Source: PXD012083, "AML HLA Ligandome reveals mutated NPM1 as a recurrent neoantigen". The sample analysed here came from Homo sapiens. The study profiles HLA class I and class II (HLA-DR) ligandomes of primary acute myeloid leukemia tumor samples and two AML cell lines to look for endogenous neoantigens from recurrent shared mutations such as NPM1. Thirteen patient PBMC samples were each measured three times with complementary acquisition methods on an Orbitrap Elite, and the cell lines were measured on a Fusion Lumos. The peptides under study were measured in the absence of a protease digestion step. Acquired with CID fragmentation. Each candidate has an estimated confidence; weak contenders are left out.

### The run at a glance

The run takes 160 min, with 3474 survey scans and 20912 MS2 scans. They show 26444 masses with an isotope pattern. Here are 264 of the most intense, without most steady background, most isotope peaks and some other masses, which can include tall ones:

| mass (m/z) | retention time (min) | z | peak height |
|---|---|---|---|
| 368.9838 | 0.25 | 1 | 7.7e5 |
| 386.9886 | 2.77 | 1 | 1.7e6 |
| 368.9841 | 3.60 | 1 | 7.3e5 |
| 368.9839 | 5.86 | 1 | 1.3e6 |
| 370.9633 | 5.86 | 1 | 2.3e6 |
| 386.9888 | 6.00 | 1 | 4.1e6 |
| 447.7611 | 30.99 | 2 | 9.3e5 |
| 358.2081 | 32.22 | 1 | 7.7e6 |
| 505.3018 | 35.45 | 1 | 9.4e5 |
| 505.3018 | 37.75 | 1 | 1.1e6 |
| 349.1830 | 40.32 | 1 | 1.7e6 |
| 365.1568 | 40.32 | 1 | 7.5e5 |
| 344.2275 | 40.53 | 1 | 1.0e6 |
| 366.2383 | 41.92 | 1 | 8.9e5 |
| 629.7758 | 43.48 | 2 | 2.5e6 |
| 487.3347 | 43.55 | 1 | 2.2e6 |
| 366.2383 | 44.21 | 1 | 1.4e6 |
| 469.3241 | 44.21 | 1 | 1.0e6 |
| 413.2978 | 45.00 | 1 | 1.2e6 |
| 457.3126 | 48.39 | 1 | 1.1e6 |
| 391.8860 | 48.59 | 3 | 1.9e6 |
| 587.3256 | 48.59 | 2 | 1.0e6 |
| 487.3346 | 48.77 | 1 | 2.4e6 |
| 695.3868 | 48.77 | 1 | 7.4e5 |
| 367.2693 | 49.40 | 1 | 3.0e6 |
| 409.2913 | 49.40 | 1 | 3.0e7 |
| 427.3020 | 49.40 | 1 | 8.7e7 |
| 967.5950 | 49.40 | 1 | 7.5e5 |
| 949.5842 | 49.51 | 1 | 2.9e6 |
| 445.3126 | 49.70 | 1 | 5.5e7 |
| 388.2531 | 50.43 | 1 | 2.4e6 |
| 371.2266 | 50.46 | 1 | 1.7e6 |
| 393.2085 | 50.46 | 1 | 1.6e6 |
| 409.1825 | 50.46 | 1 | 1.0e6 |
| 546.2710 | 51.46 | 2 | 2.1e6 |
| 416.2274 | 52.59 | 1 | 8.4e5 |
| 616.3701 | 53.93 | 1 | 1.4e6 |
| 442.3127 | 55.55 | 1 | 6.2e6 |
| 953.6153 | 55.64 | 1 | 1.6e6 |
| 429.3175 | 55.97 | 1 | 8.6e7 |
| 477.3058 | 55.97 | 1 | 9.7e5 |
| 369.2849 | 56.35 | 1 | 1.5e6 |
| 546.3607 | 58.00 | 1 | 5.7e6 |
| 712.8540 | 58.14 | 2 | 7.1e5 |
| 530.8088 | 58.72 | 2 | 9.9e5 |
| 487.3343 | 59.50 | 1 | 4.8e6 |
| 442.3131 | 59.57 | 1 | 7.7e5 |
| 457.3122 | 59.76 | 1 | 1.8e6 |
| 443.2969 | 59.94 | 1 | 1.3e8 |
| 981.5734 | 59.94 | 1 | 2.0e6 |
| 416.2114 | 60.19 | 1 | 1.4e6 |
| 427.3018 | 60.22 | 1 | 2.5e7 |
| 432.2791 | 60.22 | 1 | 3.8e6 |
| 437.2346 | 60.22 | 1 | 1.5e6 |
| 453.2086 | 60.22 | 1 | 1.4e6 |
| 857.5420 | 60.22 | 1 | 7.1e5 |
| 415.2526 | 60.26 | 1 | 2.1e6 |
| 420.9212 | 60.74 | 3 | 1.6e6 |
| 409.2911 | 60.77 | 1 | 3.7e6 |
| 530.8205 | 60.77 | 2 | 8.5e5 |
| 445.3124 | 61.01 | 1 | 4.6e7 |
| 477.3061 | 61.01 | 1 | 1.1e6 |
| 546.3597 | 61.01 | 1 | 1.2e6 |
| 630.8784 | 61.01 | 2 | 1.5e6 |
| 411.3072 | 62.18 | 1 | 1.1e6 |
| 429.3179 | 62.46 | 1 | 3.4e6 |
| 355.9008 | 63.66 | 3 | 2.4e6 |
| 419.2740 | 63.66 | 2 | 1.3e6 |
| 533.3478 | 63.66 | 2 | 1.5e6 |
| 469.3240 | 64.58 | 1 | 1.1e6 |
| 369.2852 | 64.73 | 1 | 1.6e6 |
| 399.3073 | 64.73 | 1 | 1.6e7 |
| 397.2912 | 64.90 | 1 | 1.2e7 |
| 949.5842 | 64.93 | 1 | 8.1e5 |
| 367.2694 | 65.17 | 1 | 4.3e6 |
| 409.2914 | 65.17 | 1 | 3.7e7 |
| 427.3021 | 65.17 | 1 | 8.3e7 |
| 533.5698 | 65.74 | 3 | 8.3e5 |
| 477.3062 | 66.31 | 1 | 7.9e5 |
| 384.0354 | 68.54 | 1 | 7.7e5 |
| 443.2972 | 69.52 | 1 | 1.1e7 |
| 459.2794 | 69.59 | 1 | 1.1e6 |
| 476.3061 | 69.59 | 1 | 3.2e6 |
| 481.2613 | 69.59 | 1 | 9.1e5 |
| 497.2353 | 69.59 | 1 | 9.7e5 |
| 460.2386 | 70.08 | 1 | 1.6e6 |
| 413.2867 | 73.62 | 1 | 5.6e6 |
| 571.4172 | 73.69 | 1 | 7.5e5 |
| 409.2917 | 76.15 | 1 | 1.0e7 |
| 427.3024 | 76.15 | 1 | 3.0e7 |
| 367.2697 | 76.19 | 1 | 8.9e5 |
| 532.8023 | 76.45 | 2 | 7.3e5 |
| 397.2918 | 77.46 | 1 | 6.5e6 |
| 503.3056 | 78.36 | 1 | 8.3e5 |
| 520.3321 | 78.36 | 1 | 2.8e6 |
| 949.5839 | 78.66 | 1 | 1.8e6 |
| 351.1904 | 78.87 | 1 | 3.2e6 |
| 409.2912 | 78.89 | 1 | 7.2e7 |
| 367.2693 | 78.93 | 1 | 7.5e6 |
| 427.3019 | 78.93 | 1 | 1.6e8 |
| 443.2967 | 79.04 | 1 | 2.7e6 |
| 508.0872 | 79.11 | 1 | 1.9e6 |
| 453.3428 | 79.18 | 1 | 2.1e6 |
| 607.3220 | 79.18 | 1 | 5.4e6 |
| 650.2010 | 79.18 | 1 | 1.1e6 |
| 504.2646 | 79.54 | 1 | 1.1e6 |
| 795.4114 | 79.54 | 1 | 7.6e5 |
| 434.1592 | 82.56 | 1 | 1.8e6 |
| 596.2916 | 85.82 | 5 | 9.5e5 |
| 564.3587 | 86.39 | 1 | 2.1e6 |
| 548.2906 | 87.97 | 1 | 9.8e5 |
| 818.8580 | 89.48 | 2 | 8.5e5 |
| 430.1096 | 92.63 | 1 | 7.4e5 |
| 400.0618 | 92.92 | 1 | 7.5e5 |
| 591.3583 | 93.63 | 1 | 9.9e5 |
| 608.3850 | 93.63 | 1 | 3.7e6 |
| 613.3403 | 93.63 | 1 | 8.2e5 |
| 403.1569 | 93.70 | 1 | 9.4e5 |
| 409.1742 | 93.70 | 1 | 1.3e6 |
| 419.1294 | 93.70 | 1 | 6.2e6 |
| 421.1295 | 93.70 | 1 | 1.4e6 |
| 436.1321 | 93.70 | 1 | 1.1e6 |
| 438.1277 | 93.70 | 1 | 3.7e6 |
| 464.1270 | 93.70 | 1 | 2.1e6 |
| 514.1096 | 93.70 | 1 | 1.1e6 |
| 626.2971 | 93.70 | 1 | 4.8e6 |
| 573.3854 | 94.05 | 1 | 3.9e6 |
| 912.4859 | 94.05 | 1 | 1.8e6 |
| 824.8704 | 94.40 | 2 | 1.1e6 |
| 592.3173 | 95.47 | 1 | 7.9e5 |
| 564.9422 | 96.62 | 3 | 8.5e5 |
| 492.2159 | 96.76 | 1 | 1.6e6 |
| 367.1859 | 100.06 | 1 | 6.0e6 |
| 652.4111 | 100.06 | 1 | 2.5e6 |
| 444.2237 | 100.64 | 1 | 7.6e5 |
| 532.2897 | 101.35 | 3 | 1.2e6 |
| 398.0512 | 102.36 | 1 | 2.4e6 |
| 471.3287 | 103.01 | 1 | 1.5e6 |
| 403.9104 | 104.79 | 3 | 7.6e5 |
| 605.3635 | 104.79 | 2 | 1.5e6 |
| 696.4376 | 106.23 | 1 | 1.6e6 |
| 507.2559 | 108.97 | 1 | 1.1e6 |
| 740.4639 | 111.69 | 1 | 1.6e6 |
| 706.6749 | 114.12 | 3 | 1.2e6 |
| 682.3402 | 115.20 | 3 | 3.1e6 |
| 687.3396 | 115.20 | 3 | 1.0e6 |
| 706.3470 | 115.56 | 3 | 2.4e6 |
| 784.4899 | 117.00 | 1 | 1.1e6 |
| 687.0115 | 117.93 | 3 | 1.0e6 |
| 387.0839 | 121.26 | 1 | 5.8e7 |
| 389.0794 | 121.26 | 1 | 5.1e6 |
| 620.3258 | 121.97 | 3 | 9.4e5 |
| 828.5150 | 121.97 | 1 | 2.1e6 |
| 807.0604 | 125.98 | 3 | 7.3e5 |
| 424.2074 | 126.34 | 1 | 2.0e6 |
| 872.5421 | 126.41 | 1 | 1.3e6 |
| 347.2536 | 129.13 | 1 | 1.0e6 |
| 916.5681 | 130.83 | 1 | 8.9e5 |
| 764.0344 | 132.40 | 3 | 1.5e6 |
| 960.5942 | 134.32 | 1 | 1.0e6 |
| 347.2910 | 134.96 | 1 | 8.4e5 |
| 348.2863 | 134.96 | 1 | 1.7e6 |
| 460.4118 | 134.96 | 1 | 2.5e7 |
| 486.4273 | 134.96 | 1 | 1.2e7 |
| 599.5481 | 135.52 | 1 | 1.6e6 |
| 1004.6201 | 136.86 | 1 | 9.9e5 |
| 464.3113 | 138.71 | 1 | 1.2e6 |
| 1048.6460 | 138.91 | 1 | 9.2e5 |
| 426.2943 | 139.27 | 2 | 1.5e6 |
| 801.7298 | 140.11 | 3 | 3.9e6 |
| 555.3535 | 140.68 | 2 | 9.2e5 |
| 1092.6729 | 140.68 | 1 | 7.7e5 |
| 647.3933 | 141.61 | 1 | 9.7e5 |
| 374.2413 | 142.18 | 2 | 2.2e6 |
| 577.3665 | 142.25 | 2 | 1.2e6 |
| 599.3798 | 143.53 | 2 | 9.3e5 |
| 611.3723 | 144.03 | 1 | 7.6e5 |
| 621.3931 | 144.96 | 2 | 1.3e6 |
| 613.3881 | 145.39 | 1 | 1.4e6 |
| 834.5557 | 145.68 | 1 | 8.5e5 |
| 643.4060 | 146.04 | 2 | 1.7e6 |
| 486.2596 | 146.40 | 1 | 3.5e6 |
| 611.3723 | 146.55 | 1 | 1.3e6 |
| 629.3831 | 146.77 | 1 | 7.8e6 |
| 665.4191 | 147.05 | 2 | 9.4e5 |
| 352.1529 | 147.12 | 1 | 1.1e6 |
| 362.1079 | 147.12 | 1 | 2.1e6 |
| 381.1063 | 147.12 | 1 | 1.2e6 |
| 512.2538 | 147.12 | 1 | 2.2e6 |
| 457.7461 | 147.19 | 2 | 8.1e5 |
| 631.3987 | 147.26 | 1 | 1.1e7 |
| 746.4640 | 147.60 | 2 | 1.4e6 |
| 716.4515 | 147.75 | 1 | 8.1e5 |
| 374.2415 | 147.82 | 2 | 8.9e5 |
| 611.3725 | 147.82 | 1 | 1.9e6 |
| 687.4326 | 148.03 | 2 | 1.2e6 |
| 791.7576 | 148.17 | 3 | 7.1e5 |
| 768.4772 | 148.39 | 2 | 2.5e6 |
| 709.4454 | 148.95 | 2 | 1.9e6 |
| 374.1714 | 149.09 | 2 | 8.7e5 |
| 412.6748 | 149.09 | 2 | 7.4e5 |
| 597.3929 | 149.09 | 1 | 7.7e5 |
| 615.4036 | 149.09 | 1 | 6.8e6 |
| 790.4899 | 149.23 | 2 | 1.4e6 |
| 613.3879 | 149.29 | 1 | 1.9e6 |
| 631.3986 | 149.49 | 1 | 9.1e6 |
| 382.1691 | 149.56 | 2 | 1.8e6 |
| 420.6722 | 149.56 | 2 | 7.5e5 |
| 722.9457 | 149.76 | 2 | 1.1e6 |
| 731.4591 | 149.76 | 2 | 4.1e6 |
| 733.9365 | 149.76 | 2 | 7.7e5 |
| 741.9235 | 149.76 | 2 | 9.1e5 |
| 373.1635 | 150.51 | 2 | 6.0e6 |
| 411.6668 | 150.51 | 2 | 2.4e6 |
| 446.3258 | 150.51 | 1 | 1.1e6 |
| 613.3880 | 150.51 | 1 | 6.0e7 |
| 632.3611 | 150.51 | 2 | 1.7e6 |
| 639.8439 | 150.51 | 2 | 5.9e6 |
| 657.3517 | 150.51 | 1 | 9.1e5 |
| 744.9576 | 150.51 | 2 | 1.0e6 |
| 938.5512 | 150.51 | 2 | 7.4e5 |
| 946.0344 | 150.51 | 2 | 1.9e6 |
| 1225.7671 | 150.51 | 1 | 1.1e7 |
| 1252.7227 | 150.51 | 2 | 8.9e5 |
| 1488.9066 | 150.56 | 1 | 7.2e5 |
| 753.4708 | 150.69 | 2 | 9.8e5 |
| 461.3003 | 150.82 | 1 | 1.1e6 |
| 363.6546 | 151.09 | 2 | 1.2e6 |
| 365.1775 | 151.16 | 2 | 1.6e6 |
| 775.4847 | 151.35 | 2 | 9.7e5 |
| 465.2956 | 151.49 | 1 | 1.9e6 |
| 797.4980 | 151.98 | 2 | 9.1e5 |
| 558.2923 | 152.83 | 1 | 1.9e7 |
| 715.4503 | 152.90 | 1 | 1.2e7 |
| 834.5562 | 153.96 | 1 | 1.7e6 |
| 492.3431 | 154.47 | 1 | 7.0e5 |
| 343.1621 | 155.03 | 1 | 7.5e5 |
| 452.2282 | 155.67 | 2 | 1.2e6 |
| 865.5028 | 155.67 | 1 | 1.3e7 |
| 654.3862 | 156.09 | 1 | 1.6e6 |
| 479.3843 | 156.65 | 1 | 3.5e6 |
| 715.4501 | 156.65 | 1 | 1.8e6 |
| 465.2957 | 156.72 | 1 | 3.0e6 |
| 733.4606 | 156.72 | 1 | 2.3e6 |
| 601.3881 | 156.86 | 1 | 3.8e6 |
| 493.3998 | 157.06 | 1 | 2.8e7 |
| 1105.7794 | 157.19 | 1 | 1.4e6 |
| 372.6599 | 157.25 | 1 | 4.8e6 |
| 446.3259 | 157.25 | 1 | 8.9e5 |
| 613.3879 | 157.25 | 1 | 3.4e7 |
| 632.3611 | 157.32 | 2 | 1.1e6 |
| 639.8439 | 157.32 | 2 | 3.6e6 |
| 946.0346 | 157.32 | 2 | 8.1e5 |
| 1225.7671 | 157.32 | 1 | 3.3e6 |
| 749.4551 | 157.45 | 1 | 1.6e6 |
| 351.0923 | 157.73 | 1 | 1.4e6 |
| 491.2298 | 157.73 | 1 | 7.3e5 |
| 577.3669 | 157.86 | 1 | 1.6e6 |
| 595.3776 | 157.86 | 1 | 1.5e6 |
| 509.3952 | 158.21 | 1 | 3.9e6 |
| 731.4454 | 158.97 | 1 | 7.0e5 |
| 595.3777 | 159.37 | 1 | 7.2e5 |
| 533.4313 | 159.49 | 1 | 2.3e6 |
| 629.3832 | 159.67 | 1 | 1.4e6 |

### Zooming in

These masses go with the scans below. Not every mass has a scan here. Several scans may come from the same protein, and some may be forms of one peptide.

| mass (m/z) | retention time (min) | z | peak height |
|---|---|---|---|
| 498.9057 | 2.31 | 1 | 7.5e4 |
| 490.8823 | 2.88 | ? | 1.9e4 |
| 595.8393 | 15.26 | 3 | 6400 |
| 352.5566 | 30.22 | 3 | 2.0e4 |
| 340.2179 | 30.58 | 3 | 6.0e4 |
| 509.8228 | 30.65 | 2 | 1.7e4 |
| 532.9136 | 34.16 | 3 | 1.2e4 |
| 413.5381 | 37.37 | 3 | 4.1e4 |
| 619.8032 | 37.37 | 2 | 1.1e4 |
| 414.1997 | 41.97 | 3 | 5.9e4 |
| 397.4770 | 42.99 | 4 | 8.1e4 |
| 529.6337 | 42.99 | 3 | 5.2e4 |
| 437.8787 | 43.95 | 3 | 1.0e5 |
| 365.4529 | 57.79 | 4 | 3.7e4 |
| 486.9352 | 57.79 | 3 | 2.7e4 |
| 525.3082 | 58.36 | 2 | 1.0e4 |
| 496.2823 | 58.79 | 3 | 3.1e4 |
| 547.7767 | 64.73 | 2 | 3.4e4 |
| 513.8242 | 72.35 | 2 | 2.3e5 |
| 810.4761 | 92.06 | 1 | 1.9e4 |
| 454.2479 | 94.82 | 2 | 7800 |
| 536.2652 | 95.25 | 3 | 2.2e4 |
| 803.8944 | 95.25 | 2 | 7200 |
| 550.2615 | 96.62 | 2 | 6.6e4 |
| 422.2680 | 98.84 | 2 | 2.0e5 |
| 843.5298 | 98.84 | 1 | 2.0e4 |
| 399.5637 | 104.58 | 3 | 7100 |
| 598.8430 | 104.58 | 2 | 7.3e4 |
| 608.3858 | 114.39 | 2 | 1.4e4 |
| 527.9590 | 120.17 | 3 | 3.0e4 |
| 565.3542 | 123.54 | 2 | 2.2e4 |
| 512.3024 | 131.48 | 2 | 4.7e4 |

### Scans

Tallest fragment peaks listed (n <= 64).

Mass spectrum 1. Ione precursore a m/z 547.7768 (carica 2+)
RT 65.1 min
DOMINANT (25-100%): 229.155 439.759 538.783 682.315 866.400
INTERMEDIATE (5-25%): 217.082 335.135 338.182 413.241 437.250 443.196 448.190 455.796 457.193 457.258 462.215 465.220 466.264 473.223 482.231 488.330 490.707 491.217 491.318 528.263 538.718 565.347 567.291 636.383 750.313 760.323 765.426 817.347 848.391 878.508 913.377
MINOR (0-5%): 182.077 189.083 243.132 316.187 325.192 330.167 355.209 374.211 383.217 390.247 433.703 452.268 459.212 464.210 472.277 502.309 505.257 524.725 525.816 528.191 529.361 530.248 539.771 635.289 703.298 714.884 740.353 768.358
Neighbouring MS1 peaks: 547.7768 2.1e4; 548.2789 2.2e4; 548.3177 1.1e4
Explained peaks: y2 229.155, y3 316.187, b3-NH3 338.182, b3 355.209, y4 413.241, b8 2+ 433.703, b4 452.268, b9-H2O 2+ 473.223, b9 2+ 482.231, y5 528.263, b5 567.291, b6 682.315, y7 740.353, b8-H2O 848.391, b8 866.400
Peptide: TPRPDDPSPL
P(correct): 99%
Source protein: N-acetylgalactosaminyltransferase 7 (GALNT7, Q86SF2)
Probable co-eluting peptide: GGYGGSRDYY (2+, m/z 547.73): b4 335.135, b7 635.289, b8 750.313, y6 760.323, y7 817.347, b9 913.377

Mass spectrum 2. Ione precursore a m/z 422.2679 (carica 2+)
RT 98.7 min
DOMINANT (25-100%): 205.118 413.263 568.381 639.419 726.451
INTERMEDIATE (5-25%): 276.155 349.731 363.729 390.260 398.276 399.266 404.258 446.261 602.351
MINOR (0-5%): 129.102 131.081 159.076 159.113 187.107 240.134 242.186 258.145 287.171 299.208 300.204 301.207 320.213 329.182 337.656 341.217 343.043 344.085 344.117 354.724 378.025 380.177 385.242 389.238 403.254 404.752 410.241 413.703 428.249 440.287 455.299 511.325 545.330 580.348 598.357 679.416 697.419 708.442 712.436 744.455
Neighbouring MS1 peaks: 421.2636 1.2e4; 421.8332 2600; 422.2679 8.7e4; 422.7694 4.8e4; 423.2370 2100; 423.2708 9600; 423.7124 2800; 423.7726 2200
Explained peaks: AS-CO internal 131.081, AS internal 159.076, y2-H2O 187.107, y2 205.118, b2 242.186, y3-H2O 258.145, y3 276.155, b3 299.208, b7 2+ 320.213, GIAS internal 329.182, VGIA internal 341.217, b8-H2O 2+ 354.724, b8 2+ 363.729, y4 389.238, b4 398.276, parent-H2O 2+ 413.263, y5-H2O 428.249, y5 446.261, b5 455.299, y6 545.330, b6 568.381, y7 602.351, b7 639.419, y8-H2O 697.419, b8-H2O 708.442, b8 726.451
Peptide: KLGVGIASV
P(correct): 99%
Source protein: Immunoglobulin G-binding protein A (spa, P38507, Staphylococcus aureus), a common contaminant

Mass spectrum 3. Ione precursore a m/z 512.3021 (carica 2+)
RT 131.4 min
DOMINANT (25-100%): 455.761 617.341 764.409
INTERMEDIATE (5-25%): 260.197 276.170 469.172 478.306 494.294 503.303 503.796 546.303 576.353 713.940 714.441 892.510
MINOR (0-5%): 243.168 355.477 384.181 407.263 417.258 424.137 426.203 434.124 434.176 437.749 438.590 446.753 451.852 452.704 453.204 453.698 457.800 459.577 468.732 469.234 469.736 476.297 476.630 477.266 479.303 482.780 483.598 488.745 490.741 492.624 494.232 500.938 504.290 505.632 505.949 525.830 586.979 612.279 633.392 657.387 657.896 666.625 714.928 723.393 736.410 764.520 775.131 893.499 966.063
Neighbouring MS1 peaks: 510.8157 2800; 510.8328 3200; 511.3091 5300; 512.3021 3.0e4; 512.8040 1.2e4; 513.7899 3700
Explained peaks: y2-NH3 243.168, y2 260.197, FK internal 276.170, y3 407.263, b3 417.258, b7-H2O 2+ 437.749, b7 2+ 446.753, y4 478.306, parent-H2O 2+ 503.303, parent-NH3 2+ 503.796, b4 546.303, b5 617.341, y6-H2O 736.410, b6 764.409, b7 892.510
Peptide: RIFEAFKL
P(correct): 98%
Source protein: Splicing factor 3B subunit 2 (SF3B2, Q13435)

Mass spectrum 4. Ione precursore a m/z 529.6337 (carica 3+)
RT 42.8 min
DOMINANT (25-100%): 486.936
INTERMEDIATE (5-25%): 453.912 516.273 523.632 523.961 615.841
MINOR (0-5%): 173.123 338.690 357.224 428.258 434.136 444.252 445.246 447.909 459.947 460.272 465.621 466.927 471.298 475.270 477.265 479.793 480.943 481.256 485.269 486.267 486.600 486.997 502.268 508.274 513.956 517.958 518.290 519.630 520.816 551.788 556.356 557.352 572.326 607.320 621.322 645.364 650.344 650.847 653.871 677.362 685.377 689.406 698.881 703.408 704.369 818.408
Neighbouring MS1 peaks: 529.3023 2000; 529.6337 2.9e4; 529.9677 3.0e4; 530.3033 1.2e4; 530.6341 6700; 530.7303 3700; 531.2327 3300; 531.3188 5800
Explained peaks: b3 357.224, b4 444.252, b10 2+ 516.273, parent-H2O 3+ 523.632, parent-NH3 3+ 523.961, y5 556.356, y11 2+ 572.326, y12-NH3 2+ 607.320, y12 2+ 615.841, y13-NH3 2+ 685.377, b6 704.369, b8 818.408
Peptide: SLRSPYGGGRPGRVK
P(correct): 90%
Source protein: Small ribosomal subunit protein uS4 (RPS9, P46781)

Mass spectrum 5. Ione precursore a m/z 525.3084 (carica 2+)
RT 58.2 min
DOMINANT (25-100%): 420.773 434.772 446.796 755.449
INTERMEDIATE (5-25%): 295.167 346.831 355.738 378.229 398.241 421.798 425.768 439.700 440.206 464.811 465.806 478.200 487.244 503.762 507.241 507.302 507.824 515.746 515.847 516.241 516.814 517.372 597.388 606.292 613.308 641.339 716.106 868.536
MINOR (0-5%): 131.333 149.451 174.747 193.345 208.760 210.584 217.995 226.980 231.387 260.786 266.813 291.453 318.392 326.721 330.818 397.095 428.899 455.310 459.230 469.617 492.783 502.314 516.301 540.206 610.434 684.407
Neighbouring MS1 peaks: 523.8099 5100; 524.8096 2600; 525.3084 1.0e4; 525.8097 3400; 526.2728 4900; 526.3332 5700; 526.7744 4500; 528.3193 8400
Explained peaks: y2 295.167, b8 2+ 378.229, b9-H2O 2+ 425.768, b9 2+ 434.772, b4 455.310, parent-H2O 2+ 516.301, b6 597.388, b7 684.407, b8 755.449, b9 868.536
Peptide: GLKRAASAIY
P(correct): 80%
Source protein: RNA-binding protein Raly (RALY, Q9UKM9), if the peptide is right

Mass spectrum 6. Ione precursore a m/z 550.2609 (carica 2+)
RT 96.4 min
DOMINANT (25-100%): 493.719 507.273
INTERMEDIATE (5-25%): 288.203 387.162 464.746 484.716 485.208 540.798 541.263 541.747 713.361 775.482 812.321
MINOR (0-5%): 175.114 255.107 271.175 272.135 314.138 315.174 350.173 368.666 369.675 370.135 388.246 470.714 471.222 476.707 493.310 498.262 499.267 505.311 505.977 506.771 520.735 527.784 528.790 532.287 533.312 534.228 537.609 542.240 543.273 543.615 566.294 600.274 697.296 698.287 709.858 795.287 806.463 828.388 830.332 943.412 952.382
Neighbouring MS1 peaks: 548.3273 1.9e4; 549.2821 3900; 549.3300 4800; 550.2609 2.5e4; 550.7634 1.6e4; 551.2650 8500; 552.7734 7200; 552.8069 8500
Explained peaks: b2-NH3 255.107, y2-NH3 271.175, b2 272.135, y2 288.203, b3-NH3 370.135, b3 387.162, b7 2+ 484.716, b4 534.228, parent-NH3 2+ 541.747, y4 566.294, b5 697.296, y5 713.361, b6-NH3 795.287, b6 812.321, y6 828.388, y7 943.412
Peptide: RDDFYDRL
P(correct): 99%
Source protein: RNA-binding protein Raly (RALY, Q9UKM9)

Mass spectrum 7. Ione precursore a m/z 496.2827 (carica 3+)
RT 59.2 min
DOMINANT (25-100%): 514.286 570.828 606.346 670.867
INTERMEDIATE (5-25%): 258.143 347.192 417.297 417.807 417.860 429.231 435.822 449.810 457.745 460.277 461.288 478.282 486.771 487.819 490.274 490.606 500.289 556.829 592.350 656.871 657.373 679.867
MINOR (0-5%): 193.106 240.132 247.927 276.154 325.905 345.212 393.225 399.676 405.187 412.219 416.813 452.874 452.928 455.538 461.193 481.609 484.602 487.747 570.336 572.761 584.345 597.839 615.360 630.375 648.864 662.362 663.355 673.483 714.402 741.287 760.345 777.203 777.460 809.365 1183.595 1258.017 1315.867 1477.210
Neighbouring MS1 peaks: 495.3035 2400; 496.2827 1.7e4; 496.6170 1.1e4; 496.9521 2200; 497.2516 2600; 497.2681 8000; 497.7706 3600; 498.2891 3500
Explained peaks: y2-H2O 258.143, y2 276.154, y3 347.192, b8 2+ 429.231, b9 2+ 457.745, y4 460.277, parent-H2O 3+ 490.274, parent-NH3 3+ 490.606, b10 2+ 514.286, b11 2+ 570.828, b12-NH3 2+ 597.839, b12 2+ 606.346, y6 630.375, y13-H2O 2+ 656.871, y13-H2O 2+ 13C 657.373, b13-NH3 2+ 662.362, b13 2+ 670.867
Peptide: RLRSGGTEGLLAEK
P(correct): 99%
Source protein: Signal recognition particle subunit SRP68 (SRP68, Q9UHB9)

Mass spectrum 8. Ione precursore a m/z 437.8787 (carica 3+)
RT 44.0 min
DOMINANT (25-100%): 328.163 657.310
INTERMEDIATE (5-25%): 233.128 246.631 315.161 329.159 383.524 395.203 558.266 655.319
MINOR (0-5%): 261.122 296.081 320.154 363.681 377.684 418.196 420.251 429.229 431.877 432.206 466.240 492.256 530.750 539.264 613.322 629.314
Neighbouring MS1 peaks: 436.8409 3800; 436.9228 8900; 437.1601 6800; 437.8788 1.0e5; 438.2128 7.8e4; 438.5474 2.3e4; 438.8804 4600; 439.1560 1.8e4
Explained peaks: PY-CO internal 233.128, PY internal 261.122, b5-H2O 2+ 320.154, y5 2+ 328.163, b5 2+ 329.159, b6 2+ 377.684, y3 395.203, parent-H2O 3+ 431.877, parent-NH3 3+ 432.206, y8-NH3 2+ 530.750, y8 2+ 539.264, y4 558.266, a5 629.314, y5 655.319, b5 657.310
Peptide: AYREHPYGRY
P(correct): 90%
Source protein: KH domain-containing, RNA-binding, signal transduction-associated protein 1 (KHDRBS1, Q07666)

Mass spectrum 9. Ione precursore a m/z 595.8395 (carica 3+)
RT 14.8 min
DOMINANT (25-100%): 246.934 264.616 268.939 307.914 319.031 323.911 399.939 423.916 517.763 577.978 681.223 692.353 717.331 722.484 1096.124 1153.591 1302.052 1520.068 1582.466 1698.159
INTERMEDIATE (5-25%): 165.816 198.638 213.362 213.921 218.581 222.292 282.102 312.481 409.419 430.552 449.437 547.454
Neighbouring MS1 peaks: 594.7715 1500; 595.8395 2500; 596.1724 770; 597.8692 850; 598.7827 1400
Explained peaks: -
Peptide: none found

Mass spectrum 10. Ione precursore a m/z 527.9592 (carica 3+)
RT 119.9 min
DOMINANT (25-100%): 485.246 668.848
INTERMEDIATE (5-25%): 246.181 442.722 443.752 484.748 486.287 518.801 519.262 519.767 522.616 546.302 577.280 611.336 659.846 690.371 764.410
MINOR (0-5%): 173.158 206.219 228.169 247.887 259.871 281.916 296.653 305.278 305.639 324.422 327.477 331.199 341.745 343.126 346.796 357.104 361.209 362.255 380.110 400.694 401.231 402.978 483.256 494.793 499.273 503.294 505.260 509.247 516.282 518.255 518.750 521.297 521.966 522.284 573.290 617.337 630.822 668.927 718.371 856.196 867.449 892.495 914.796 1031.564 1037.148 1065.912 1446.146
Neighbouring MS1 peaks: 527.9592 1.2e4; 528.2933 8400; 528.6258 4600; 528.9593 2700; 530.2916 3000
Relative to scan 3, this peptide measures about 558.27 Da heavier. Shared peaks include that scan's b4, b5, b6 and b7.
Explained peaks: y2-H2O 228.169, y2 246.181, y3 361.209, b8-NH3 2+ 494.793, b8 2+ 503.294, parent-H2O 3+ 521.966, parent-NH3 3+ 522.284, b4 546.302, y5 577.280, b10 2+ 611.336, b5 617.337, b11-H2O 2+ 659.846, b11 2+ 668.848, y6 690.371, b12 2+ 718.371, b6 764.410, b7 892.495
Peptide: RIFEAFKLTDDVK
P(correct): 99%
Source protein: Splicing factor 3B subunit 2 (SF3B2, Q13435)

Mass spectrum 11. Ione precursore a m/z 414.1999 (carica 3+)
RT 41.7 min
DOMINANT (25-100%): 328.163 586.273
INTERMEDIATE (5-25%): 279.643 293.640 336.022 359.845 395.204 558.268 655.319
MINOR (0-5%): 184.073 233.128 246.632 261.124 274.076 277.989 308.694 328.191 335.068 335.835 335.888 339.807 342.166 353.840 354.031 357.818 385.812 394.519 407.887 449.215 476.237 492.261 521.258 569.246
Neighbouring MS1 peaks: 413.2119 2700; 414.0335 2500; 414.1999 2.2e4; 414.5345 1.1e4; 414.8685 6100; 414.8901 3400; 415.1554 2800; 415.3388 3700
Compared with scan 8, this peptide measures about 71.04 Da lighter. Recurring here: scan 8's y3, y4, y5 and y5 2+. Moved by the same mass, divided by the ion's charge: that scan's b5 to 586.273 (b4 here), b5 2+ to 293.640 (b4 2+ here), b6 2+ to 342.166 (b5 2+ here).
Explained peaks: PY-CO internal 233.128, PY internal 261.124, b4 2+ 293.640, y5 2+ 328.163, b5 2+ 342.166, y8 3+ 359.845, y3 395.204, b3 449.215, b8-H2O 2+ 521.258, y4 558.268, b4-NH3 569.246, b4 586.273, y5 655.319
Peptide: YREHPYGRY
P(correct): 99%
Source protein: KH domain-containing, RNA-binding, signal transduction-associated protein 1 (KHDRBS1, Q07666) (or a close relative)

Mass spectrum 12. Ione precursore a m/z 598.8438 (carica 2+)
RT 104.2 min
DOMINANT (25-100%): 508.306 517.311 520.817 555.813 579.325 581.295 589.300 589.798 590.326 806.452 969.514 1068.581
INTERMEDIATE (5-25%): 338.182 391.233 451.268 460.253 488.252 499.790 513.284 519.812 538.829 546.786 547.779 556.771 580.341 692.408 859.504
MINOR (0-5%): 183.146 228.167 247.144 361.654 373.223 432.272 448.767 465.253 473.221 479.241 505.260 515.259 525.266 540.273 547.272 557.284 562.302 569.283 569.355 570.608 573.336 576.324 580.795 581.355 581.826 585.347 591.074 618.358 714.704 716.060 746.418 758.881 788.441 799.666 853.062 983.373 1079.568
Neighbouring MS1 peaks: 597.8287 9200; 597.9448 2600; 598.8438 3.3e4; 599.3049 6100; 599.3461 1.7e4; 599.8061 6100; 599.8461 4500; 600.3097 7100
Explained peaks: b2 228.167, y2 338.182, b3-H2O 373.223, b3 391.233, y3 451.268, b4-NH3 488.252, b8-NH3 2+ 499.790, b8 2+ 508.306, y4-NH3 562.302, y4 579.325, parent-NH3 2+ 590.326, b5 618.358, y5 692.408, b6 746.418, y6 806.452, b7 859.504, y7 969.514, y8 1068.581
Peptide: KVYNIQIRY
P(correct): 99%
Source protein: Lymphocyte cytosolic protein 2 (LCP2, Q13094)

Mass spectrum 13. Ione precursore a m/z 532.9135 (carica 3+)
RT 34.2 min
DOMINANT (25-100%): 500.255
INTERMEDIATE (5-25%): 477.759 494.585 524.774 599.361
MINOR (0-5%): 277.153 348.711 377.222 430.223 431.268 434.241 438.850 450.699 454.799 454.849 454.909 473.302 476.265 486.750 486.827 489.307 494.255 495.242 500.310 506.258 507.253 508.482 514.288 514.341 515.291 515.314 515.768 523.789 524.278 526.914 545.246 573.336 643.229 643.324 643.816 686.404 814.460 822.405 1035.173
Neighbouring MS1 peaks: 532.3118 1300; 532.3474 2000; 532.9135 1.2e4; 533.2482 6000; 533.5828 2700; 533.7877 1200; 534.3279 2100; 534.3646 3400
Explained peaks: -
Peptide: no peptide assigned

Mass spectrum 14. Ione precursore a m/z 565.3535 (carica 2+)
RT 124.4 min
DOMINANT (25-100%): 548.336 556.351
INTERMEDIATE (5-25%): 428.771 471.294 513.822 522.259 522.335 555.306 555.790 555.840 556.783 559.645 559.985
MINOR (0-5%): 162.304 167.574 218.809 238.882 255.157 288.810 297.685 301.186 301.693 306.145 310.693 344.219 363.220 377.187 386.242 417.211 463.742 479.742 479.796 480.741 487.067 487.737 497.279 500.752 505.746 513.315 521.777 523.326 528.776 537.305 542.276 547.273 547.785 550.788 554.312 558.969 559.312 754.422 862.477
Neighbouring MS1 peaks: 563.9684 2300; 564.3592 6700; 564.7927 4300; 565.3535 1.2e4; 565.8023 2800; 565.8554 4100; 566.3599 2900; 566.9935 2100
Explained peaks: -
Peptide: unidentified

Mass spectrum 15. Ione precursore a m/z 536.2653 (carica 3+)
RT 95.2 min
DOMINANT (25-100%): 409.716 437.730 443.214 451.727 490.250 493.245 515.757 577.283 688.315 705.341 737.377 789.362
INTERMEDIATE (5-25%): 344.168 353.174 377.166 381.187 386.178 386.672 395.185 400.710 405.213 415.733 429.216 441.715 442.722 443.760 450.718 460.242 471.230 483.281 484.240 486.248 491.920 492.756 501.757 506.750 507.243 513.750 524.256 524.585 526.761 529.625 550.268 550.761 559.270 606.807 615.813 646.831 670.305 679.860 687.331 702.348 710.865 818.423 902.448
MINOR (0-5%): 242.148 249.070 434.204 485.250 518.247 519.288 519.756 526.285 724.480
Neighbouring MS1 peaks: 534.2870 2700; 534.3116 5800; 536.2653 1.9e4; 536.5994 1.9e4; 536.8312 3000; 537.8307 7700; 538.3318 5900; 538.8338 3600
Explained peaks: IQ internal 242.148, y2 249.070, y6-H2O 2+ 344.168, y6 2+ 353.174, y3 377.166, b7-H2O 2+ 386.178, b7-NH3 2+ 386.672, b7 2+ 395.185, y7-H2O 2+ 400.710, y7 2+ 409.716, b8-H2O 2+ 442.722, b8-NH3 2+ 443.214, b8 2+ 451.727, b4 471.230, y4 490.250, b9-H2O 2+ 506.750, b9-NH3 2+ 507.243, b9 2+ 515.757, b10-H2O 2+ 550.268, b10-NH3 2+ 550.761, b10 2+ 559.270, y5 577.283, b11-H2O 2+ 606.807, b11 2+ 615.813, y11 2+ 646.831, b12 2+ 679.860, y6-H2O 687.331, y6-NH3 688.315, y12-NH3 2+ 702.348, y6 705.341, y12 2+ 710.865, b13 2+ 737.377, b7 789.362, y7 818.423, b8 902.448
Peptide: ADQRNGFIQSLKDD
P(correct): 99%
Source protein: Immunoglobulin G-binding protein A (spa, P38507, Staphylococcus aureus), a common contaminant

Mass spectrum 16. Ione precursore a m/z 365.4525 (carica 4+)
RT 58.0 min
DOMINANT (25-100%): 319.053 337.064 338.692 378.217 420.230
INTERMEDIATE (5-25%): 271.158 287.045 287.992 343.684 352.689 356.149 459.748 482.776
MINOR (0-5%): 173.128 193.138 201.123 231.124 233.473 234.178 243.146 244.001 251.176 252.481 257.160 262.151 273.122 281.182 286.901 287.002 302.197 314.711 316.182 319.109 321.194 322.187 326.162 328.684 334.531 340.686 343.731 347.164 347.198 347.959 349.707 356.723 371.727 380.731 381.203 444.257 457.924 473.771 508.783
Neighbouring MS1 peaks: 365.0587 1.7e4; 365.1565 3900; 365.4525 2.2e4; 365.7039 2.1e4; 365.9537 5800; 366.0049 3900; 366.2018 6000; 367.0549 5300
Explained peaks: a2 173.128, b2 201.123, y7 3+ 233.473, y8 3+ 252.481, y2-NH3 257.160, b5-H2O 2+ 262.151, b5 2+ 271.158, y6 2+ 321.194, b6-H2O 2+ 343.684, y7 2+ 349.707, b6 2+ 352.689, y8 2+ 378.217, b7 2+ 381.203, y12 3+ 420.230, b4 444.257, y13 3+ 457.924, y9 2+ 459.748
Peptide: SLRSPYGGGRPGRV
P(correct): 99%
Source protein: Small ribosomal subunit protein uS4 (RPS9, P46781)

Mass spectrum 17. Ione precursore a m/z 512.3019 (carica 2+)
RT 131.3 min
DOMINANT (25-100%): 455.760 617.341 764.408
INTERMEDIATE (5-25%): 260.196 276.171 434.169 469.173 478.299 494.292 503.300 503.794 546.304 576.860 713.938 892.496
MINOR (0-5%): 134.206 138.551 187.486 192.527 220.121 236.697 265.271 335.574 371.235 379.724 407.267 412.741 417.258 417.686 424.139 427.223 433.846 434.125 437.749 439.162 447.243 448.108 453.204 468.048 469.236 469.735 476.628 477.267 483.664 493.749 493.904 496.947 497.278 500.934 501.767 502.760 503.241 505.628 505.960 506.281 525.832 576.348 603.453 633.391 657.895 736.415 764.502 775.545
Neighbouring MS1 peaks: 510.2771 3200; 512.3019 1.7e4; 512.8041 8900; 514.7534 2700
Same precursor as scan 3 and at about the same time. Recurring here: that scan's b3, b4, b5, b6, b7, y2, y3 and y4.
Explained peaks: y2 260.196, FK internal 276.171, y3 407.267, b3 417.258, b7-H2O 2+ 437.749, y4 478.299, parent-H2O 2+ 503.300, parent-NH3 2+ 503.794, b4 546.304, b5 617.341, y6-H2O 736.415, b6 764.408, b7 892.496
Peptide: RIFEAFKL
P(correct): 98%
Source protein: Splicing factor 3B subunit 2 (SF3B2, Q13435)

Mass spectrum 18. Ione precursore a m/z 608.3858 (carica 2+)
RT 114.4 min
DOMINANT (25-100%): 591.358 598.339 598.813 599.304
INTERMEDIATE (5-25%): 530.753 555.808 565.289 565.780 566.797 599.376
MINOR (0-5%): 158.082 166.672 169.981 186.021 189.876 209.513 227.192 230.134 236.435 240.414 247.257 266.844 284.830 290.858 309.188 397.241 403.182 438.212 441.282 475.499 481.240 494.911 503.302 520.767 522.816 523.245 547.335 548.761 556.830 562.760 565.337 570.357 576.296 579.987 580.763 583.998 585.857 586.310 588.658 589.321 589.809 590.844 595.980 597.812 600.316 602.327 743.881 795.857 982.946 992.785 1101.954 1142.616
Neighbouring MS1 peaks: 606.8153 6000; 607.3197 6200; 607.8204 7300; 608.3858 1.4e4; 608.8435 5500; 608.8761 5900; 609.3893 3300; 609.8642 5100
Explained peaks: -
Peptide: unknown

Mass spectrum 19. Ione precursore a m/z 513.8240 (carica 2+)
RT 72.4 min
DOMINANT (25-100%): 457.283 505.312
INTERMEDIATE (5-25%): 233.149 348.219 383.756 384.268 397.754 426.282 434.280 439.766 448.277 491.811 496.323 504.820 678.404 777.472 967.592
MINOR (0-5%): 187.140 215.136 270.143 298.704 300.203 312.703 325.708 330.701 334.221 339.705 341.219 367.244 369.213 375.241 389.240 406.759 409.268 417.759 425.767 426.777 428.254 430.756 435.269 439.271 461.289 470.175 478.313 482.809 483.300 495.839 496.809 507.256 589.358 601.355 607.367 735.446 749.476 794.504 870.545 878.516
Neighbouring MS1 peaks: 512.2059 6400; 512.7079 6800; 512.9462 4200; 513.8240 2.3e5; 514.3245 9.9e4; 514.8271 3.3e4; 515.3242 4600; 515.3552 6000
Explained peaks: -
Peptide: none found

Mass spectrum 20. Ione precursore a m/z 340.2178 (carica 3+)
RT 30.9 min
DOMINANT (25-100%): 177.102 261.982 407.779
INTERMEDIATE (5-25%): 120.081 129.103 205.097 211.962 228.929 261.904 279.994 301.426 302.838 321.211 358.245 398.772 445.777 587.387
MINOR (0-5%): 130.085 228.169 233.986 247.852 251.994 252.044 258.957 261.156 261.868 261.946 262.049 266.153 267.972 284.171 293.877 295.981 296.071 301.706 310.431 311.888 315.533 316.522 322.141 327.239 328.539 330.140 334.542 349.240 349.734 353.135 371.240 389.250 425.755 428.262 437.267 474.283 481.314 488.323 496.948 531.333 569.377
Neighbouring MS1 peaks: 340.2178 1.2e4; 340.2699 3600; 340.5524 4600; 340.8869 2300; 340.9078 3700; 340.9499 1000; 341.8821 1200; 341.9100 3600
Explained peaks: F immonium 120.081, y1-H2O 129.103, y1-NH3 130.085, a2 177.102, b2 205.097, VK internal 228.169, y2 261.156, y8 3+ 321.211, VKV internal 327.239, parent-NH3 3+ 334.542, y6-NH3 2+ 349.734, y6 2+ 358.245, b7-NH3 2+ 371.240, y3 389.250, y7 2+ 407.779, b8-NH3 2+ 428.262, y8 2+ 481.314, y4 488.323, b5 531.333, y5 587.387
Peptide: GFVKVVKNK
P(correct): 99%
Source protein: Large ribosomal subunit protein uL18 (RPL5, P46777)

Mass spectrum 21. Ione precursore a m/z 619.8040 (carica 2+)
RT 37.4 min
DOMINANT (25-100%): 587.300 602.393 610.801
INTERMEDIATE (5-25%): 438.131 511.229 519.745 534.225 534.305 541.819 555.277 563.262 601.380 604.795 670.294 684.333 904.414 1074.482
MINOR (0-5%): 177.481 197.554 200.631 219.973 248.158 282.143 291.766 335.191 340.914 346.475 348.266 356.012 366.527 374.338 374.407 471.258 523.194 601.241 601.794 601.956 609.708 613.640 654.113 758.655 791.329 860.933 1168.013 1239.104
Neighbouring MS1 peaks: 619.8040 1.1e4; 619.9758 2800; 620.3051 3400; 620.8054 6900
Explained peaks: y2 248.158, y3 335.191, y9-NH3 2+ 511.229, y9 2+ 519.745, y5 555.277, y10 2+ 563.262, parent-H2O 2+ 610.801, b6 684.333, b8 904.414, b10-H2O 1074.482
Peptide: LSPRDDGYSTK
P(correct): 99%
Source protein: RNA-binding motif protein, X chromosome (RBMX, P38159) (or a close relative)

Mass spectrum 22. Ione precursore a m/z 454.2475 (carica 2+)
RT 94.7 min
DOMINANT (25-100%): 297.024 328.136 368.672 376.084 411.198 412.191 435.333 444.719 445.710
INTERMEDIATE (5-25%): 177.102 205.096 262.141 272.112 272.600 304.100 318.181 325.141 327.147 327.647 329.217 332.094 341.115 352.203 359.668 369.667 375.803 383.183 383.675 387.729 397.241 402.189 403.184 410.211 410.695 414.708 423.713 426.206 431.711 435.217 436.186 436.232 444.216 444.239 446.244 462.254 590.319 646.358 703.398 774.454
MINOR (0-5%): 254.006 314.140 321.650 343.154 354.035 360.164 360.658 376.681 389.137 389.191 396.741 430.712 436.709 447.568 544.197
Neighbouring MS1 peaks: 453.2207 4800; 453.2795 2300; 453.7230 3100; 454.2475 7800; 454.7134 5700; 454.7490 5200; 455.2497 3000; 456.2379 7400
Explained peaks: a2 177.102, b2 205.096, y2 262.141, b3 318.181, y6 2+ 352.203, b7 2+ 387.729, y4-H2O 444.239, b4 446.244, y4 462.254, y5 590.319, b6 646.358, y6 703.398, b7 774.454
Peptide: GFIQSLKD
P(correct): 90%
Source protein: Immunoglobulin G-binding protein A (spa, P38507, Staphylococcus aureus), a common contaminant

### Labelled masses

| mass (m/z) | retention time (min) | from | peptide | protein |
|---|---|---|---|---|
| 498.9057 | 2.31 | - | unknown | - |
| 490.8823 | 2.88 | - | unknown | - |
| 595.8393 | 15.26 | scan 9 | unknown | - |
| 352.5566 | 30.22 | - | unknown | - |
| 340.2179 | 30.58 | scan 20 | GFVKVVKNK | RPL5 |
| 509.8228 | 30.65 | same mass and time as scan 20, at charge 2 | GFVKVVKNK | RPL5 |
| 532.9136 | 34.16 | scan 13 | unknown | - |
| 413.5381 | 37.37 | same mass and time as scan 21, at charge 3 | LSPRDDGYSTK | RBMX (or a close relative) |
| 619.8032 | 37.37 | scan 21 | LSPRDDGYSTK | RBMX (or a close relative) |
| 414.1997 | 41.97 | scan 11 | YREHPYGRY | KHDRBS1 (or a close relative) |
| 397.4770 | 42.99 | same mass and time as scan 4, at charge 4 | SLRSPYGGGRPGRVK | RPS9 |
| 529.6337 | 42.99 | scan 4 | SLRSPYGGGRPGRVK | RPS9 |
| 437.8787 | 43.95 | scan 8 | AYREHPYGRY | KHDRBS1 |
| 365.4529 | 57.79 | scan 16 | SLRSPYGGGRPGRV | RPS9 |
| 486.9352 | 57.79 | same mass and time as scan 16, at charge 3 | SLRSPYGGGRPGRV | RPS9 |
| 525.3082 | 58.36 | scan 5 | GLKRAASAIY (uncertain) | RALY, if the peptide is right |
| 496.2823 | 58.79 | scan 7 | RLRSGGTEGLLAEK | SRP68 |
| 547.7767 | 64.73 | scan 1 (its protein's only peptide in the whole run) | TPRPDDPSPL | GALNT7 (rests on one peptide) |
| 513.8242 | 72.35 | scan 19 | unknown | - |
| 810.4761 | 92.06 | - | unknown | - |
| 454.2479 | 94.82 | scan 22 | GFIQSLKD | spa of Staphylococcus aureus, a contaminant |
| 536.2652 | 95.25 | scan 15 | ADQRNGFIQSLKDD | spa of Staphylococcus aureus, a contaminant |
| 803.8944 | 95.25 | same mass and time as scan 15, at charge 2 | ADQRNGFIQSLKDD | spa of Staphylococcus aureus, a contaminant |
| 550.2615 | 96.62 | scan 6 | RDDFYDRL | RALY |
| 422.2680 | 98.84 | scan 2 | KLGVGIASV | spa of Staphylococcus aureus, a contaminant |
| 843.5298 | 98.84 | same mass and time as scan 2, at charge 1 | KLGVGIASV | spa of Staphylococcus aureus, a contaminant |
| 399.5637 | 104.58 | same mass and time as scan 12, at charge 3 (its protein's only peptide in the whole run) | KVYNIQIRY | LCP2 (rests on one peptide) |
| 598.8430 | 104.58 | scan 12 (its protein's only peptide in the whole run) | KVYNIQIRY | LCP2 (rests on one peptide) |
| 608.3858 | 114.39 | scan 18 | unknown | - |
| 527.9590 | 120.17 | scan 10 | RIFEAFKLTDDVK | SF3B2 |
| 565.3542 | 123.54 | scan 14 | unknown | - |
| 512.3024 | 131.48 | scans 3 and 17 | RIFEAFKL | SF3B2 |

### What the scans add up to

- Scans 2, 15 and 22: 3 peptides of Immunoglobulin G-binding protein A (spa, P38507, Staphylococcus aureus), a common contaminant. These scans cover residues 11-19 and 58-71 of its 508 residues.
- Scans 3, 10 and 17: 2 peptides of Splicing factor 3B subunit 2 (SF3B2, Q13435). These scans cover residues 388-400 of its 895 residues.
- Scans 4 and 16: 2 peptides of Small ribosomal subunit protein uS4 (RPS9, P46781). These scans cover residues 160-174 of its 194 residues.
- Scans 8 and 11: 2 peptides of KH domain-containing, RNA-binding, signal transduction-associated protein 1 (KHDRBS1, Q07666). These scans cover residues 434-443 of its 443 residues. 1 of the peptides could also come from a close relative.